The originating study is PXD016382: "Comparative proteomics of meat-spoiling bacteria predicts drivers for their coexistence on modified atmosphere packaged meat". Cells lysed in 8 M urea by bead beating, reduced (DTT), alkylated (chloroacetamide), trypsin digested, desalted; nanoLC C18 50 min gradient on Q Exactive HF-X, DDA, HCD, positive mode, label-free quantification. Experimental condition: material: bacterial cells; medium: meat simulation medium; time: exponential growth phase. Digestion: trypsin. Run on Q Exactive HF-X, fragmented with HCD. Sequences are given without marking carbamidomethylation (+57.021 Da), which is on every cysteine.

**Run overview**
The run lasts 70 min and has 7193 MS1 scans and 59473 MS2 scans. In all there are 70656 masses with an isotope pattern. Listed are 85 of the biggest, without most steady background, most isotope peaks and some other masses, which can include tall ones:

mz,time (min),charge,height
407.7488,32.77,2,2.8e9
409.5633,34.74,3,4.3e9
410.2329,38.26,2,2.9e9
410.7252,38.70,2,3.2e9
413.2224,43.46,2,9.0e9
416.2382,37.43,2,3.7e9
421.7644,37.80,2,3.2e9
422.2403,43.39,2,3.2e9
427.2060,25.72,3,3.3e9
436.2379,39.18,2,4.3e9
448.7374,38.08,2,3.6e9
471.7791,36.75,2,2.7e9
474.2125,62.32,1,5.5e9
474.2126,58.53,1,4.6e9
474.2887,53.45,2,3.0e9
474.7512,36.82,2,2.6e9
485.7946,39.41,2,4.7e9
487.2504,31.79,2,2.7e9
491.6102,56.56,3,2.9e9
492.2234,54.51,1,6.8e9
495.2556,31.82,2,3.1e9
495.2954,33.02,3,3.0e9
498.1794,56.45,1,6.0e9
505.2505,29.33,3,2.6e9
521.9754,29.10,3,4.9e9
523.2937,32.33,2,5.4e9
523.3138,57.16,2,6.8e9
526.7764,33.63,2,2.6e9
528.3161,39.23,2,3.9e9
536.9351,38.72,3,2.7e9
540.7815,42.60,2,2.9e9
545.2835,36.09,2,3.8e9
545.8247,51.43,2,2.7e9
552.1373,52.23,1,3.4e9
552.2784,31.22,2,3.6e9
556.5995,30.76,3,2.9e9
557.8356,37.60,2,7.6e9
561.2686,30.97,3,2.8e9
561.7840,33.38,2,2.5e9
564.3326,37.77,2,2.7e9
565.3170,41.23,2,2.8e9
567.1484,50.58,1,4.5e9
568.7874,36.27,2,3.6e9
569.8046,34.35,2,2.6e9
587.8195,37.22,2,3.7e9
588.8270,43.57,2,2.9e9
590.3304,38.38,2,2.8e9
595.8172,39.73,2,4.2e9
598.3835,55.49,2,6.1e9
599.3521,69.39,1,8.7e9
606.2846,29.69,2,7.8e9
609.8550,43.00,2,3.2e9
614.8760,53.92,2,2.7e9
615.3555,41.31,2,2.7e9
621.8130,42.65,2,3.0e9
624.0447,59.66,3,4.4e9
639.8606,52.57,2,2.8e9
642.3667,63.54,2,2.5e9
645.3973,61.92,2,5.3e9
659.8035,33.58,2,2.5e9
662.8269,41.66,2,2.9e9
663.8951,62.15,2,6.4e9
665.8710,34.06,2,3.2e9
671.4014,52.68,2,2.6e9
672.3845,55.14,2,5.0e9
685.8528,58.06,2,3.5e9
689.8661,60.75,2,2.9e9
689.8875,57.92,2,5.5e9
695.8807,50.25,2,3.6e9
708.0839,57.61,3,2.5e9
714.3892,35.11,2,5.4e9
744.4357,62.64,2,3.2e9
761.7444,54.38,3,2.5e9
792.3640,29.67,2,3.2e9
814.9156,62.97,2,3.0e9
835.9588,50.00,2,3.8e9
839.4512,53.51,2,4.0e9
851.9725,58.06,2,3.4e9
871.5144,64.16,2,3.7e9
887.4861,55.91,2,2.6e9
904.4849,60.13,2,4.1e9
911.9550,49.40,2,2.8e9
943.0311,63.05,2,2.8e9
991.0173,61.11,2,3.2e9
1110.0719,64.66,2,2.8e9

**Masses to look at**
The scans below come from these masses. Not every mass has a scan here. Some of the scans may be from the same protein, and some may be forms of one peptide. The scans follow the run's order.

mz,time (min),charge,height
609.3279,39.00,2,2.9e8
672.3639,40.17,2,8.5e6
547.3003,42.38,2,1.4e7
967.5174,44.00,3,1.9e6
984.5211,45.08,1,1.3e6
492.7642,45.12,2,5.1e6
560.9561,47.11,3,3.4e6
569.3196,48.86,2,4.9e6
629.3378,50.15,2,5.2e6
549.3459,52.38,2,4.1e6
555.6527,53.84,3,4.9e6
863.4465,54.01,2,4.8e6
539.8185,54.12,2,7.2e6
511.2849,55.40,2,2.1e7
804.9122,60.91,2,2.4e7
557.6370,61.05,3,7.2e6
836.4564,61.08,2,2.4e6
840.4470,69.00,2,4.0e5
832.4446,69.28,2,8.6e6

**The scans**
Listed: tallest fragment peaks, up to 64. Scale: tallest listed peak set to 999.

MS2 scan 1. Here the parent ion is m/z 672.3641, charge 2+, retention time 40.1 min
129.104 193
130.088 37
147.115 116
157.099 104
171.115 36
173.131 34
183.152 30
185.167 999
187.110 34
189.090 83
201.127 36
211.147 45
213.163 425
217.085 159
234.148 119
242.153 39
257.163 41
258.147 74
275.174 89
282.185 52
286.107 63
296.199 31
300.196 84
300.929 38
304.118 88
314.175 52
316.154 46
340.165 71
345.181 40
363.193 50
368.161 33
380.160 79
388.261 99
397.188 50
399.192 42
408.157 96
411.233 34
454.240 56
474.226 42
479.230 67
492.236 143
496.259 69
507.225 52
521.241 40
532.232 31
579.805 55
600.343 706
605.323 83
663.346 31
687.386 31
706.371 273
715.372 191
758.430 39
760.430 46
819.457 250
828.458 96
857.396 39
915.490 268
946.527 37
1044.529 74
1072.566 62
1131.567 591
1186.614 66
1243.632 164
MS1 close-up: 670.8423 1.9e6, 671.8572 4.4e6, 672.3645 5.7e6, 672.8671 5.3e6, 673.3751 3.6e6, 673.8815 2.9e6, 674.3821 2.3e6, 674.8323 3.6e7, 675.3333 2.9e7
What each peak is: 147.12 = y1 +K; 275.17 = y2 +Q; 388.26 = y3 +I; 600.34 = y5 +PD; 715.37 = y6 +D; 828.46 = y7 +I; 915.49 = y8 +S; 1044.53 = y9 +E; 1131.57 = y10 +S; 213.16 = b2 +LV; 300.20 = b3 +S; 129.10 = y1-H2O; 130.09 = y1-NH3; 257.16 = y2-H2O; 258.15 = y2-NH3; 282.19 = b3-H2O; 411.23 = b4-H2O; 185.17 = a2; 173.13 = int SI-CO; 187.11 = int VS; 189.09 = int SE-CO; 201.13 = int SI; 217.09 = int SE; 242.15 = int IQ; 286.11 = int SES-H2O; 304.12 = int SES; 316.15 = int VSE
ID: LVSESIDPDIQK
Conf.: 0.99
Protein: Replication restart protein PriA (priA, A0A2R8A0P2)

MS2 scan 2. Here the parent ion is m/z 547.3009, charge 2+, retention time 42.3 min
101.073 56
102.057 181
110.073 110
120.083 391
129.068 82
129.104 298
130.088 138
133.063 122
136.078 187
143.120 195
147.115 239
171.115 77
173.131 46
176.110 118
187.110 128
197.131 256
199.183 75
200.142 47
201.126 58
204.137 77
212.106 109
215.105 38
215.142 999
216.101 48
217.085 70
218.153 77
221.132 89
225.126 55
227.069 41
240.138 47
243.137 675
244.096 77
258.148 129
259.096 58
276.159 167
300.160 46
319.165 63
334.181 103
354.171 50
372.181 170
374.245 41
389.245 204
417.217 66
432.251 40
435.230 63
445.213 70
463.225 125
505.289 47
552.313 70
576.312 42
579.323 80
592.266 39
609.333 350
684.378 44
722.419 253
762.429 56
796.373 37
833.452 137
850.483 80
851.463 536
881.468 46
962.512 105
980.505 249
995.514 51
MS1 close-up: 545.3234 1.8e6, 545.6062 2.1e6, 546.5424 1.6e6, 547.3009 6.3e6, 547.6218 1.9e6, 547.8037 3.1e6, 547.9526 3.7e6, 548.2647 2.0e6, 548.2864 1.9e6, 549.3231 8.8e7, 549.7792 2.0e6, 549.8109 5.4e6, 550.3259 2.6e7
What each peak is: 147.12 = y1 +K; 276.16 = y2 +E; 389.25 = y3 +I; 552.31 = y4 +Y; 609.33 = y5 +G; 722.42 = y6 +L; 851.46 = y7 +E; 980.51 = y8 +E; 243.14 = b2 +LE; 372.18 = b3 +E; 129.10 = y1-H2O; 130.09 = y1-NH3; 258.15 = y2-H2O; 833.45 = y7-H2O; 225.13 = b2-H2O; 354.17 = b3-H2O; 215.14 = a2; 143.12 = int LG-CO; 171.12 = int LG; 259.10 = int EE; 300.16 = int ELG; 334.18 = int LGY; 463.23 = int ELGY; 102.06 = E immonium; 136.08 = Y immonium
ID: LEELGYIEK
Conf.: 0.99
Protein: Heat-inducible transcription repressor HrcA (hrcA, A0A5F0N0W3)

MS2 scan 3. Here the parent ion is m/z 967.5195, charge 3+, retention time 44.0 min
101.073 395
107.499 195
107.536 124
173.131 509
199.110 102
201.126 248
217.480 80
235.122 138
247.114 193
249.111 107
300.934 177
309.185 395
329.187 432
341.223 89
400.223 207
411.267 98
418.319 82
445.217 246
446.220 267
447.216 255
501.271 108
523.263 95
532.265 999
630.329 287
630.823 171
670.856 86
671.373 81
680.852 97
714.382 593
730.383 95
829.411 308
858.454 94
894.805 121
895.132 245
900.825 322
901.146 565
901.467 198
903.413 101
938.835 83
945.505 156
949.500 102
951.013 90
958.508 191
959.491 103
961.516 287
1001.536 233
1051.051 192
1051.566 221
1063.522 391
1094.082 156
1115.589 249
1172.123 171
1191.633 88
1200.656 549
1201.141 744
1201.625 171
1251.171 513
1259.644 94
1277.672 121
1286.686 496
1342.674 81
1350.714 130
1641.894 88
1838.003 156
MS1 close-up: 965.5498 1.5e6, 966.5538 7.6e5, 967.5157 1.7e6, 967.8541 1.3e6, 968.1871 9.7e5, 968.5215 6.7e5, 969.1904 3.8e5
What each peak is: -
ID: unidentified

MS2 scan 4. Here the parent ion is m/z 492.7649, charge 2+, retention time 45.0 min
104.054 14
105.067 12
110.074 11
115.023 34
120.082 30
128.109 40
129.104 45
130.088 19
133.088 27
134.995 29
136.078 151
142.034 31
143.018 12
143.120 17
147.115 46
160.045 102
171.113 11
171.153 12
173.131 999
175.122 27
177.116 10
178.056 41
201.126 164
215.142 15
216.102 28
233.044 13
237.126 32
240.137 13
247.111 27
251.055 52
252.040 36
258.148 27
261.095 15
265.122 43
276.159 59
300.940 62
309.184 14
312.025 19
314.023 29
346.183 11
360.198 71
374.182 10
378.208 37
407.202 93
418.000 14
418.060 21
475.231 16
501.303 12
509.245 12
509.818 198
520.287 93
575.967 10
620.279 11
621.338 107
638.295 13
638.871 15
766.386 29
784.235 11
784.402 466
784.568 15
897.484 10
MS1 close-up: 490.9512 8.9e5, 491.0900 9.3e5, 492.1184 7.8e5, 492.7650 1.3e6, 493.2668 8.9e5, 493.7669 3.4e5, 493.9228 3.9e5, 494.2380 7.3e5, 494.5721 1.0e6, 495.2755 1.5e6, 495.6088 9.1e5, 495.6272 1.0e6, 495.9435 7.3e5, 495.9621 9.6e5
What each peak is: 147.12 = y1 +K; 276.16 = y2 +E; 407.20 = y3 +M; 520.29 = y4 +L; 621.34 = y5 +T; 784.40 = y6 +Y; 897.48 = y7 +I; 201.13 = b2 +SI; 129.10 = y1-H2O; 130.09 = y1-NH3; 258.15 = y2-H2O; 766.39 = y6-H2O; 346.18 = b3-H2O; 173.13 = a2; 215.14 = int TL; 237.13 = int YT-CO; 247.11 = int YT-H2O; 261.10 = int ME; 265.12 = int YT; 360.20 = int IYT-H2O; 374.18 = int LME; 378.21 = int IYT; 475.23 = int TLME; 104.05 = M immonium; 136.08 = Y immonium
ID: SIYTLMEK
Conf.: 0.99
Protein: Heat-inducible transcription repressor HrcA (hrcA, A0A5F0N0W3)

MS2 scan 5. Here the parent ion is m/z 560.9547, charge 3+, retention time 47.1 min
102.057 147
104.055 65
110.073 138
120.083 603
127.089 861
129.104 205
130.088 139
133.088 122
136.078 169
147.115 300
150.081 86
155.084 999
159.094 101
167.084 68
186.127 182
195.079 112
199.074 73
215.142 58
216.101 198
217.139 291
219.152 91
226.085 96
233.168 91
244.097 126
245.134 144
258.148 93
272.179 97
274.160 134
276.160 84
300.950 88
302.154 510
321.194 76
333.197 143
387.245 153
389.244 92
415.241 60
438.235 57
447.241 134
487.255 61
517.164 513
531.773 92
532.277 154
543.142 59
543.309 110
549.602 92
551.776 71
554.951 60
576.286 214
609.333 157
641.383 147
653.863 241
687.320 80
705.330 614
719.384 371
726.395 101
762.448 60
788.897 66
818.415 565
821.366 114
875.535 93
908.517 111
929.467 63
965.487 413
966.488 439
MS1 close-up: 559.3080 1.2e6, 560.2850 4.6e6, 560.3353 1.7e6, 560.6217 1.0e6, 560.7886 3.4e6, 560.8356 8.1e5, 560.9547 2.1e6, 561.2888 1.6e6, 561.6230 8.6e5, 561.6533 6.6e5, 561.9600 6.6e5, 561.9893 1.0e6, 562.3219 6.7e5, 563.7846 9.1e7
Relative to scan 2, this peptide measures about 587.26 Da heavier. Recurring here: that scan's y1, y2, y3 and y5.
What each peak is: 147.12 = y1 +K; 276.16 = y2 +E; 389.24 = y3 +I; 609.33 = y5 +GY; 653.86 = y11^2+; 719.38 = y12^2+ +M; 244.10 = b2 +NE; 129.10 = y1-H2O; 130.09 = y1-NH3; 258.15 = y2-H2O; 226.09 = b2-H2O; 216.10 = a2; 554.95 = precursor-H2O^3+; 102.06 = E immonium; 104.06 = M immonium; 136.08 = Y immonium
ID: NEMGRLEELGYIEK
Conf.: 0.90
Protein: Heat-inducible transcription repressor HrcA (hrcA, A0A5F0N0W3)
Another precursor seems to contribute: GPFLEENWK [z=2] - 155.08 = b2; 302.15 = b3; 333.20 = y2; 415.24 = b4; 447.24 = y3; 576.29 = y4; 705.33 = y5; 818.42 = y6; 965.49 = y7

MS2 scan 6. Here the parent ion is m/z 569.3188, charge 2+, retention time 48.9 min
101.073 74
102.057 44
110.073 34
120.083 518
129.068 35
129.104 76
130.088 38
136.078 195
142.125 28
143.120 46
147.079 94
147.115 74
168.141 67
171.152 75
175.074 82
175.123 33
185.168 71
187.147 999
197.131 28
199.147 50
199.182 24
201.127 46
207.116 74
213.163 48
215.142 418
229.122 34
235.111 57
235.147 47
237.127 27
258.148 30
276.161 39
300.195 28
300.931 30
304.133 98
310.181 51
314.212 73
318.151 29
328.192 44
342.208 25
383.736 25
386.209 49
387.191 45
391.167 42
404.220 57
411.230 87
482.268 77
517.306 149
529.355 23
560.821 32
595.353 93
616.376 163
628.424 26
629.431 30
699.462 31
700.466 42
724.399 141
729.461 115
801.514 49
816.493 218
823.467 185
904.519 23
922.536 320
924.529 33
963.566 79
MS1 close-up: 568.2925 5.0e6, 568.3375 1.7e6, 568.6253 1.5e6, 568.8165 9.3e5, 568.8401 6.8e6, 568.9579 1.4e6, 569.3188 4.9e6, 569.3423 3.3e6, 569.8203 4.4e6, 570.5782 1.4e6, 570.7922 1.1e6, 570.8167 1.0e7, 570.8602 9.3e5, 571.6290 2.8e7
What each peak is: 147.12 = y1 +K; 276.16 = y2 +E; 404.22 = y3 +Q; 517.31 = y4 +L; 616.38 = y5 +V; 729.46 = y6 +L; 816.49 = y7 +S; 963.57 = y8 +F; 175.07 = b2 +SS; 129.10 = y1-H2O; 130.09 = y1-NH3; 258.15 = y2-H2O; 386.21 = y3-H2O; 387.19 = y3-NH3; 304.13 = b3-H2O; 391.17 = b4-H2O; 147.08 = a2; 300.20 = int SLV; 101.07 = Q immonium; 102.06 = E immonium; 120.08 = F immonium
ID: SSFSLVLQEK
Conf.: 0.99
Protein: Replication restart protein PriA (priA, A0A2R8A0P2)
Another precursor seems to contribute: TIVVEIATYK [z=2] - 215.14 = b2; 310.18 = y2; 314.21 = b3; 411.23 = y3; 482.27 = y4; 595.35 = y5; 724.40 = y6; 823.47 = y7; 922.54 = y8

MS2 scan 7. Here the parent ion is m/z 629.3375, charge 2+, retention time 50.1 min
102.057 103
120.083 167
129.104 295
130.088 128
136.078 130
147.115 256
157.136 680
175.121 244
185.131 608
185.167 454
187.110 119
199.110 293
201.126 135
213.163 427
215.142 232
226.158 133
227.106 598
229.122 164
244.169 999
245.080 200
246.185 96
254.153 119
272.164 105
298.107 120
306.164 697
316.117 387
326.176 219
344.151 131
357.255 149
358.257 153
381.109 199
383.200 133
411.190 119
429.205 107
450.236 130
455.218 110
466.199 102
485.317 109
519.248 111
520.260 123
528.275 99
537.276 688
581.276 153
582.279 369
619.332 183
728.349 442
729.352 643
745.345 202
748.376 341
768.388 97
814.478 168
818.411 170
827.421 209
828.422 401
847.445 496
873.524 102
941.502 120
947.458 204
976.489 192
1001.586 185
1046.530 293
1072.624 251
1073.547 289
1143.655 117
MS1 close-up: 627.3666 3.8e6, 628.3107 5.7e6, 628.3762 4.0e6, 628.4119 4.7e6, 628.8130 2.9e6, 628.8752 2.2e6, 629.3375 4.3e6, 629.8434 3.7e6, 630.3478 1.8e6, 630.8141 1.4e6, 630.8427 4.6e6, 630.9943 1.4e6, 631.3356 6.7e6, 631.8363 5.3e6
What each peak is: 175.12 = y1 +R; 306.16 = y2 +M; 520.26 = y4 +VD; 619.33 = y5 +V; 748.38 = y6 +E; 847.45 = y7 +V; 976.49 = y8 +E; 1073.55 = y9 +P; 537.28 = y9^2+; 185.13 = b2 +AL; 528.28 = y9-H2O^2+; 157.14 = a2; 326.18 = int PEV; 455.22 = int PEVE; 102.06 = E immonium
ID: ALPEVEVVDMR
Conf.: 0.99
Protein: Replication restart protein PriA (priA, A0A2R8A0P2)
Another precursor seems to contribute: EDALVFMSTSR [z=2] - 245.08 = b2; 316.12 = b3; 429.21 = b4; 450.24 = y4; 581.28 = y5; 728.35 = y6; 827.42 = y7

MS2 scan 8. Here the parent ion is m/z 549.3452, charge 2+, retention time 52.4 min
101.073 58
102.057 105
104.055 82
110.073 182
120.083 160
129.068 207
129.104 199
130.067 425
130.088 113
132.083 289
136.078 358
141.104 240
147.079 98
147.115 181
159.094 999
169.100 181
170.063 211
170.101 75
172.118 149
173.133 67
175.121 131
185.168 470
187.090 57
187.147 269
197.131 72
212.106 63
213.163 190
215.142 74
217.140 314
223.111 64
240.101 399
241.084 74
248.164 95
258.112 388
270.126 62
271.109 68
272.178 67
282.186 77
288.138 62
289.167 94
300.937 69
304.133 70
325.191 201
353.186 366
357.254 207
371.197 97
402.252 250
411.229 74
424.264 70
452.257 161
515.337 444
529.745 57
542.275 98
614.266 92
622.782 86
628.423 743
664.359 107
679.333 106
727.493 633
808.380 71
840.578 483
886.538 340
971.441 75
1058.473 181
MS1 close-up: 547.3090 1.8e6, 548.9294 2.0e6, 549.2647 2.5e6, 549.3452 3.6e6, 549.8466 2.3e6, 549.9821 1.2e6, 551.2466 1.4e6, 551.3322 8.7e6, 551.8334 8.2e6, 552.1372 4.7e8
What each peak is: 175.12 = y1 +R; 289.17 = y2 +N; 402.25 = y3 +L; 515.34 = y4 +L; 628.42 = y5 +L; 727.49 = y6 +V; 840.58 = y7 +I; 258.11 = b2 +EQ; 371.20 = b3 +I; 240.10 = b2-H2O; 241.08 = b2-NH3; 353.19 = b3-H2O; 452.26 = b4-H2O; 102.06 = a1; 101.07 = Q immonium
ID: EQIVLLLNR
Conf.: 0.99
Protein: Replication restart protein PriA (priA, A0A2R8A0P2)

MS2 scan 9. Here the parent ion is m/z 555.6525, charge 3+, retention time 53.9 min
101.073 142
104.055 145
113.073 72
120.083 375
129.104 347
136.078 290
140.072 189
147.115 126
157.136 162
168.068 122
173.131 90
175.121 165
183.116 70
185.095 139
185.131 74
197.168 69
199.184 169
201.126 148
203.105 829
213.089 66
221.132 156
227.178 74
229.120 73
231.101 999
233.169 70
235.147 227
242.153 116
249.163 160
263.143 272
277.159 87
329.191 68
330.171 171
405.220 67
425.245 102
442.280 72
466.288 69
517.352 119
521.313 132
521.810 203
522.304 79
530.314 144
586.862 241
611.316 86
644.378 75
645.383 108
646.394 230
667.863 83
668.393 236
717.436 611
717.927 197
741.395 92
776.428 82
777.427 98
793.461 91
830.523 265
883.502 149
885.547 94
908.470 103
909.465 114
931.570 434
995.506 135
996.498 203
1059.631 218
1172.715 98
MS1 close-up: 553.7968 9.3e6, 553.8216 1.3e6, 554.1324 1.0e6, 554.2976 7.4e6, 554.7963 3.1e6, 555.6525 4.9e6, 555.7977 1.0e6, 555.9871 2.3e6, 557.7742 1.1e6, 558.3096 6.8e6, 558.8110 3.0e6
What each peak is: 175.12 = y1 +R; 517.35 = y4 +TLK; 646.39 = y5 +E; 717.44 = y6 +A; 830.52 = y7 +I; 931.57 = y8 +T; 466.29 = y8^2+; 1059.63 = y9 +Q; 530.31 = y9^2+; 1172.72 = y10 +L; 586.86 = y10^2+; 668.39 = y11^2+ +Y; 717.93 = y12^2+ +V; 231.10 = b2 +TE; 330.17 = b3 +V; 521.31 = y9-H2O^2+; 521.81 = y9-NH3^2+; 213.09 = b2-H2O; 203.11 = a2; 157.14 = int IA-CO; 185.13 = int IA; 201.13 = int EV-CO; 229.12 = int EV; 235.15 = int VY-CO; 242.15 = int LQ; 249.16 = int YL-CO; 263.14 = int VY; 277.16 = int YL; 405.22 = int YLQ; 101.07 = Q immonium; 136.08 = Y immonium
ID: TEVYLQTIAETLKR
Conf.: 0.99
Protein: Replication restart protein PriA (priA, A0A2R8A0P2)

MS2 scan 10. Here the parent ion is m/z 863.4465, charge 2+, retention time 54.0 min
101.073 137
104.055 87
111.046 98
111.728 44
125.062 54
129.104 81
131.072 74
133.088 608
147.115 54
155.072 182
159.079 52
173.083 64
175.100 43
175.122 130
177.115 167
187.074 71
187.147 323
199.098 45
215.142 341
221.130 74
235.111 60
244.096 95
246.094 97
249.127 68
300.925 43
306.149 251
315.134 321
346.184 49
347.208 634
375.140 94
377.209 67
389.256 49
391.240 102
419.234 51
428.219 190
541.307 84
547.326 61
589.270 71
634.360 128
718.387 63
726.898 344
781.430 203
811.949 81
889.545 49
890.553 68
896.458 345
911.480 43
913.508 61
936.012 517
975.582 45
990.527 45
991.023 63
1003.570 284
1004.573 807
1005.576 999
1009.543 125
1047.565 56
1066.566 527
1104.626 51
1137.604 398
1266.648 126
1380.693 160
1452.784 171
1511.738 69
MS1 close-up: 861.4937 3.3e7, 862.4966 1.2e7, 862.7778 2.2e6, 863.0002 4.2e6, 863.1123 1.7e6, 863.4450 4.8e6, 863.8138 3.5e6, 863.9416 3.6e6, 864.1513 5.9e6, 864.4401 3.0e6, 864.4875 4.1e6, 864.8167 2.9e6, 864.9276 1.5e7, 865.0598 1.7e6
What each peak is: 175.12 = y1 +R; 389.26 = y3 +TI; 547.33 = y5 +SA; 634.36 = y6 +S; 781.43 = y7 +F; 896.46 = y8 +D; 1009.54 = y9 +L; 1066.57 = y10 +G; 1137.60 = y11 +A; 1266.65 = y12 +E; 1380.69 = y13 +N; 1511.74 = y14 +M; 215.14 = b2 +TL; 346.18 = b3 +M; 589.27 = b5 +NE; 187.15 = a2; 315.13 = int NEA; 375.14 = int MNE; 104.06 = M immonium
ID: TLMNEAGLDFSSATIR
Conf.: 0.90
Protein: Heat-inducible transcription repressor HrcA (hrcA, A0A5F0N0W3)

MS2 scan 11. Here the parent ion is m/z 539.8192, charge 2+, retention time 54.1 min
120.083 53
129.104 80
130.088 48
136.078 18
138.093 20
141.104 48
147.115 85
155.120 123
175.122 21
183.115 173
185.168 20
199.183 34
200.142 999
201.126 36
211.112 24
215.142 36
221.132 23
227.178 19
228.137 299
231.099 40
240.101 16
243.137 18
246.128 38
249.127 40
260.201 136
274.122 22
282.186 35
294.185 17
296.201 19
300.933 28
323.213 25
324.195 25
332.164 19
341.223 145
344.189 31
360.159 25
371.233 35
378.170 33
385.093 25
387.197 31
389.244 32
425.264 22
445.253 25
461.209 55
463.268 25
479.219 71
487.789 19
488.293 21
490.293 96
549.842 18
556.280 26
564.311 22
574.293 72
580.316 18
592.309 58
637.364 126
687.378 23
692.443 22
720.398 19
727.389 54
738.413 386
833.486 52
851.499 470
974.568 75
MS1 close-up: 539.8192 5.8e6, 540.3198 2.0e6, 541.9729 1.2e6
What each peak is: 147.12 = y1 +K; 260.20 = y2 +I; 389.24 = y3 +E; 490.29 = y4 +T; 637.36 = y5 +F; 738.41 = y6 +T; 851.50 = y7 +L; 228.14 = b2 +NL; 341.22 = b3 +L; 129.10 = y1-H2O; 130.09 = y1-NH3; 371.23 = y3-H2O; 720.40 = y6-H2O; 833.49 = y7-H2O; 211.11 = b2-NH3; 323.21 = b3-H2O; 324.20 = b3-NH3; 200.14 = a2; 199.18 = int LL-CO; 215.14 = int LT; 221.13 = int TF-CO; 227.18 = int LL; 231.10 = int TE; 243.14 = int EI; 249.13 = int TF; 360.16 = int FTE-H2O; 378.17 = int FTE; 479.22 = int TFTE; 120.08 = F immonium
ID: NLLTFTEIK
Conf.: 0.99
Protein: Replication restart protein PriA (priA, A0A2R8A0P2)

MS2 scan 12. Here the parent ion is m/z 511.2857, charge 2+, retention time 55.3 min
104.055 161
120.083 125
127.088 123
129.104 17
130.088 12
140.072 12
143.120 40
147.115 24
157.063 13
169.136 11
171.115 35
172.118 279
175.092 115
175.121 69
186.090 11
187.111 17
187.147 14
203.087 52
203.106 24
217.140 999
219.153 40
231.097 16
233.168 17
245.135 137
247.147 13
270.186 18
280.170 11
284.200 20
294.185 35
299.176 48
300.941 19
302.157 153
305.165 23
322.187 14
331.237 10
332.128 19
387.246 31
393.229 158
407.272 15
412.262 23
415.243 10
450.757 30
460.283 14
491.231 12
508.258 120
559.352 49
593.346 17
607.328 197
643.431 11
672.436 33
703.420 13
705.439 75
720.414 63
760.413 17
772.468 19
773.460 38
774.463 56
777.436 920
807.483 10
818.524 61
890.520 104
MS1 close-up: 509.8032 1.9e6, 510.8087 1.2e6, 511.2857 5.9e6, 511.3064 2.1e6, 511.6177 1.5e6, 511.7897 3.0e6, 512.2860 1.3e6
What each peak is: 175.12 = y1 +R; 393.23 = y3 +AF; 508.26 = y4 +D; 607.33 = y5 +V; 720.41 = y6 +L; 777.44 = y7 +G; 890.52 = y8 +I; 245.14 = b2 +MI; 302.16 = b3 +G; 415.24 = b4 +L; 305.17 = y2-NH3; 491.23 = y4-NH3; 760.41 = y7-NH3; 217.14 = a2; 387.25 = a4; 143.12 = int IG-CO; 171.12 = int IG; 270.19 = int GLV; 284.20 = int IGL; 104.06 = M immonium; 120.08 = F immonium
ID: MIGLVDAFR
Conf.: 0.99
Protein: Heat-inducible transcription repressor HrcA (hrcA, A0A5F0N0W3)

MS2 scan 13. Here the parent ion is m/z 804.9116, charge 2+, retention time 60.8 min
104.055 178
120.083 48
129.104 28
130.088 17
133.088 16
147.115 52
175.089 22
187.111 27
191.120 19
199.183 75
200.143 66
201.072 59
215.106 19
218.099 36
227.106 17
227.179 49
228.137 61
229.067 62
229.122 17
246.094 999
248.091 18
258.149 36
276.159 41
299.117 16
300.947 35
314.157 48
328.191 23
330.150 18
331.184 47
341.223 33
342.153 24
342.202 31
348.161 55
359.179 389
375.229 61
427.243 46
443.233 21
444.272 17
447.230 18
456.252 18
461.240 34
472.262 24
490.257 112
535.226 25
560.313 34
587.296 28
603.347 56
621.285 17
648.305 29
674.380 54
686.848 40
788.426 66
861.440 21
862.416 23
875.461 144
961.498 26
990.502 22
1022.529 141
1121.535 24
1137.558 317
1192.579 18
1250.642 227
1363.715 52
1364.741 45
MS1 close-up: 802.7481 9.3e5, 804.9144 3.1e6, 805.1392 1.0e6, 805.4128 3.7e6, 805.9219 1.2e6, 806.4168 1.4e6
What each peak is: 147.12 = y1 +K; 276.16 = y2 +E; 375.23 = y3 +V; 490.26 = y4 +D; 603.35 = y5 +L; 674.38 = y6 +A; 788.43 = y7 +N; 875.46 = y8 +S; 1022.53 = y9 +F; 1137.56 = y10 +D; 1250.64 = y11 +L; 246.09 = b2 +MN; 359.18 = b3 +I; 472.26 = b4 +L; 587.30 = b5 +D; 129.10 = y1-H2O; 130.09 = y1-NH3; 258.15 = y2-H2O; 229.07 = b2-NH3; 342.15 = b3-NH3; 218.10 = a2; 331.18 = a3; 444.27 = a4; 187.11 = int DV-CO; 199.18 = int IL-CO; 200.14 = int NI-CO; 215.11 = int DV; 227.18 = int IL; 228.14 = int NI; 229.12 = int LD; 328.19 = int LDV; 341.22 = int NIL; 456.25 = int NILD; 104.06 = M immonium; 120.08 = F immonium
ID: MNILDFSNALDVEK
Conf.: 0.99
Protein: Heat-inducible transcription repressor HrcA (hrcA, A0A5F0N0W3)

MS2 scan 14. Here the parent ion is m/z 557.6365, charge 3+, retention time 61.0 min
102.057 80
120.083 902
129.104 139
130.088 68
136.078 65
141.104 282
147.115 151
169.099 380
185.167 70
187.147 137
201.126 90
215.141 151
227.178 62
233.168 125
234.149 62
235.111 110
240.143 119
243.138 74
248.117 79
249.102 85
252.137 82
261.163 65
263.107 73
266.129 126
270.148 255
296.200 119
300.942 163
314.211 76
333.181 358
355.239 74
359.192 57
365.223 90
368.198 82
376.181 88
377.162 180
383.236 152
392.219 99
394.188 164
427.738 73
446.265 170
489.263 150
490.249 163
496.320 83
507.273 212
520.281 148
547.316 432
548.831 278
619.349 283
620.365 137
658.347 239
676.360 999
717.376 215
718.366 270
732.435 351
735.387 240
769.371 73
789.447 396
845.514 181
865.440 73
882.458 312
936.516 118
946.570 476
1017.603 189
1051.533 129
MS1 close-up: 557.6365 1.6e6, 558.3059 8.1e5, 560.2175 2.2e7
What each peak is: 147.12 = y1 +K; 333.18 = y3 +GE; 446.27 = y4 +L; 547.32 = y5 +T; 676.36 = y6 +E; 789.45 = y7 +L; 936.52 = y8 +F; 266.13 = b2 +QH; 394.19 = b3 +Q; 507.27 = b4 +L; 620.37 = b5 +L; 735.39 = b6 +D; 368.20 = b6^2+; 882.46 = b7 +F; 129.10 = y1-H2O; 130.09 = y1-NH3; 658.35 = y6-H2O; 248.12 = b2-H2O; 249.10 = b2-NH3; 376.18 = b3-H2O; 377.16 = b3-NH3; 489.26 = b4-H2O; 490.25 = b4-NH3; 717.38 = b6-H2O; 718.37 = b6-NH3; 359.19 = b6-H2O^2+; 187.15 = int TL-CO; 215.14 = int TL; 227.18 = int LL; 233.17 = int FL-CO; 235.11 = int DF-CO; 243.14 = int LE; 261.16 = int FL; 263.11 = int DF; 355.24 = int QLL; 102.06 = E immonium; 120.08 = F immonium
ID: QHQLLDFLETLGEK
Conf.: 0.99
Protein: Replication restart protein PriA (priA, A0A2R8A0P2)

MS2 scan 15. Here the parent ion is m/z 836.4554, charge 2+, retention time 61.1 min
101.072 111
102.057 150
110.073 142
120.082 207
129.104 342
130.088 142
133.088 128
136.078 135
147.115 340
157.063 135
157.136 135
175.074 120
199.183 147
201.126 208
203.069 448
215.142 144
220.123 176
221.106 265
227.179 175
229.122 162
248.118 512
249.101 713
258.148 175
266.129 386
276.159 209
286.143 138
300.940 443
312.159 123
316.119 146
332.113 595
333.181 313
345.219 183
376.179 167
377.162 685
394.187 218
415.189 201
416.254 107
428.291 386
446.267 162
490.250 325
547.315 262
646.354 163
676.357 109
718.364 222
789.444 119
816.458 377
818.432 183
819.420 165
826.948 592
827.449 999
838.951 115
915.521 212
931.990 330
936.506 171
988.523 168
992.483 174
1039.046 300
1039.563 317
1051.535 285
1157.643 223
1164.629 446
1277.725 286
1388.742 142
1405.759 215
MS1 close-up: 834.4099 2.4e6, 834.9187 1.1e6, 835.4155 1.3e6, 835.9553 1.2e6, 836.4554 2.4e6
What each peak is: 147.12 = y1 +K; 276.16 = y2 +E; 333.18 = y3 +G; 446.27 = y4 +L; 547.32 = y5 +T; 676.36 = y6 +E; 789.44 = y7 +L; 936.51 = y8 +F; 1051.54 = y9 +D; 1164.63 = y10 +L; 1277.73 = y11 +L; 1405.76 = y12 +Q; 266.13 = b2 +QH; 394.19 = b3 +Q; 129.10 = y1-H2O; 130.09 = y1-NH3; 258.15 = y2-H2O; 1388.74 = y12-NH3; 248.12 = b2-H2O; 249.10 = b2-NH3; 376.18 = b3-H2O; 377.16 = b3-NH3; 490.25 = b4-NH3; 718.36 = b6-NH3; 101.07 = a1; 826.95 = precursor-H2O^2+; 827.45 = precursor-NH3^2+; 199.18 = int LL-CO; 201.13 = int LD-CO; 215.14 = int TL; 227.18 = int LL; 229.12 = int LD; 102.06 = E immonium; 110.07 = H immonium; 120.08 = F immonium
ID: QHQLLDFLETLGEK selected as M+1
Conf.: 0.99
Protein: Replication restart protein PriA (priA, A0A2R8A0P2)

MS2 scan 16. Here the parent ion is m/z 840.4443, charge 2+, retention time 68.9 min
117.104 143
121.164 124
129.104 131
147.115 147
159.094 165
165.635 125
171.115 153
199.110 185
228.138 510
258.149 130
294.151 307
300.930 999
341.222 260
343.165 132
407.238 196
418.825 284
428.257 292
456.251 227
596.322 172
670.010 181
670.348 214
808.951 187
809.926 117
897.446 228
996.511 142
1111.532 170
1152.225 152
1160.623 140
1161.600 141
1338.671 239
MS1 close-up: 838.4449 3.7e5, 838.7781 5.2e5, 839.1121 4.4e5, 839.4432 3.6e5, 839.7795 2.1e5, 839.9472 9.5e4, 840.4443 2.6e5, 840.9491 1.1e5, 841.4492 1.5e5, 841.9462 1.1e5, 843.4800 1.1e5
What each peak is: 147.12 = y1 +K; 294.15 = y2 +M(ox); 407.24 = y3 +I; 897.45 = y7; 996.51 = y8 +V; 1111.53 = y9 +D; 199.11 = b2 +TP; 343.17 = b4 +SG; 456.25 = b5 +I; 129.10 = y1-H2O; 171.12 = a2; 258.15 = a3; 428.26 = a5
ID: TPSGILDVFDDIIM(ox)K
Conf.: 0.99
Protein: Heat-inducible transcription repressor HrcA (hrcA, A0A5F0N0W3)

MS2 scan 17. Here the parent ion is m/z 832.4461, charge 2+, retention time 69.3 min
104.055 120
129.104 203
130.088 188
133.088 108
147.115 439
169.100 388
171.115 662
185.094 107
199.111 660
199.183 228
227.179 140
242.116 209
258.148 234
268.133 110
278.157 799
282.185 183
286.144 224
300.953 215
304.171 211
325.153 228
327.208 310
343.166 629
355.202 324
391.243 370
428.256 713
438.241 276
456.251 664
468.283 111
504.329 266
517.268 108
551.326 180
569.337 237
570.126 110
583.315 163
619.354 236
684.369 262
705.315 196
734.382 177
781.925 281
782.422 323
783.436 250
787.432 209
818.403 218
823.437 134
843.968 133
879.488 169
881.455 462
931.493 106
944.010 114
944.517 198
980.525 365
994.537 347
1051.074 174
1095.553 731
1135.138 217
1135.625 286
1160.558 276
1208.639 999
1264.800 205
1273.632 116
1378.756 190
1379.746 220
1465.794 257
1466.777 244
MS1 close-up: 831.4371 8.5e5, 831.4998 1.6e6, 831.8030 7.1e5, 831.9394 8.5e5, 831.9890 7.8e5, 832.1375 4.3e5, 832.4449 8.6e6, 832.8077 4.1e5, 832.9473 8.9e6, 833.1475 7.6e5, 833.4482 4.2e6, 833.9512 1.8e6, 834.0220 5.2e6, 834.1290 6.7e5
Against scan 16, the neutral mass is about 16.00 Da lighter. Recurring here: scan 16's b2, b4, b5 and y1. Moved by the same mass: scan 16's y2 to 278.16, y3 to 391.24, y7 to 881.46, y8 to 980.53, y9 to 1095.55.
What each peak is: 147.12 = y1 +K; 278.16 = y2 +M; 391.24 = y3 +I; 504.33 = y4 +I; 619.35 = y5 +D; 734.38 = y6 +D; 881.46 = y7 +F; 980.53 = y8 +V; 1095.55 = y9 +D; 1208.64 = y10 +L; 1378.76 = y12 +GI; 781.93 = y14^2+ +PS; 199.11 = b2 +TP; 286.14 = b3 +S; 343.17 = b4 +G; 456.25 = b5 +I; 569.34 = b6 +L; 684.37 = b7 +D; 783.44 = b8 +V; 1160.56 = b11 +FDD; 129.10 = y1-H2O; 130.09 = y1-NH3; 268.13 = b3-H2O; 325.15 = b4-H2O; 438.24 = b5-H2O; 551.33 = b6-H2O; 171.12 = a2; 258.15 = a3; 428.26 = a5; 823.44 = precursor-H2O^2+; 185.09 = int PS; 199.18 = int IL-CO; 227.18 = int IL; 242.12 = int PSG; 355.20 = int PSGI; 583.32 = int PSGILD; 104.06 = M immonium; 782.42 = y14^2+ M+1
ID: TPSGILDVFDDIIMK
Conf.: 0.99
Protein: Heat-inducible transcription repressor HrcA (hrcA, A0A5F0N0W3)

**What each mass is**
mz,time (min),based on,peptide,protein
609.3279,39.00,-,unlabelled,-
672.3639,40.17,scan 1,LVSESIDPDIQK,priA
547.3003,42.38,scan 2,LEELGYIEK,hrcA
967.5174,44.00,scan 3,unlabelled,-
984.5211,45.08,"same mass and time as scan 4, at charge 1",SIYTLMEK,hrcA
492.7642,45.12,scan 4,SIYTLMEK,hrcA
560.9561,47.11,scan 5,NEMGRLEELGYIEK,hrcA
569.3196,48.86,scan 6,SSFSLVLQEK,priA
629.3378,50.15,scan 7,ALPEVEVVDMR,priA
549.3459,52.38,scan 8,EQIVLLLNR,priA
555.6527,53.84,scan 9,TEVYLQTIAETLKR,priA
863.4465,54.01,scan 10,TLMNEAGLDFSSATIR,hrcA
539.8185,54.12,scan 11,NLLTFTEIK,priA
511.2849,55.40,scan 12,MIGLVDAFR,hrcA
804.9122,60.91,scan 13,MNILDFSNALDVEK,hrcA
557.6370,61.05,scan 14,QHQLLDFLETLGEK,priA
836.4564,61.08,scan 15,QHQLLDFLETLGEK selected as M+1,priA
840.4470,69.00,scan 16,TPSGILDVFDDIIM(ox)K,hrcA
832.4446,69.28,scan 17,TPSGILDVFDDIIMK,hrcA

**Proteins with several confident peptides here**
- Scans 1, 6, 7, 8, 9, 11, 14 and 15: 7 peptides of Replication restart protein PriA (priA, A0A2R8A0P2). These scans cover residues 120-131, 182-190, 203-216, 302-315, 456-466, 475-484 and 493-501 of its 804 residues.
- Scans 2, 4, 5, 10, 12, 13, 16 and 17: 7 peptides of Heat-inducible transcription repressor HrcA (hrcA, A0A5F0N0W3). These scans cover residues 28-57, 211-225, 237-250, 253-260 and 321-329 of its 345 residues.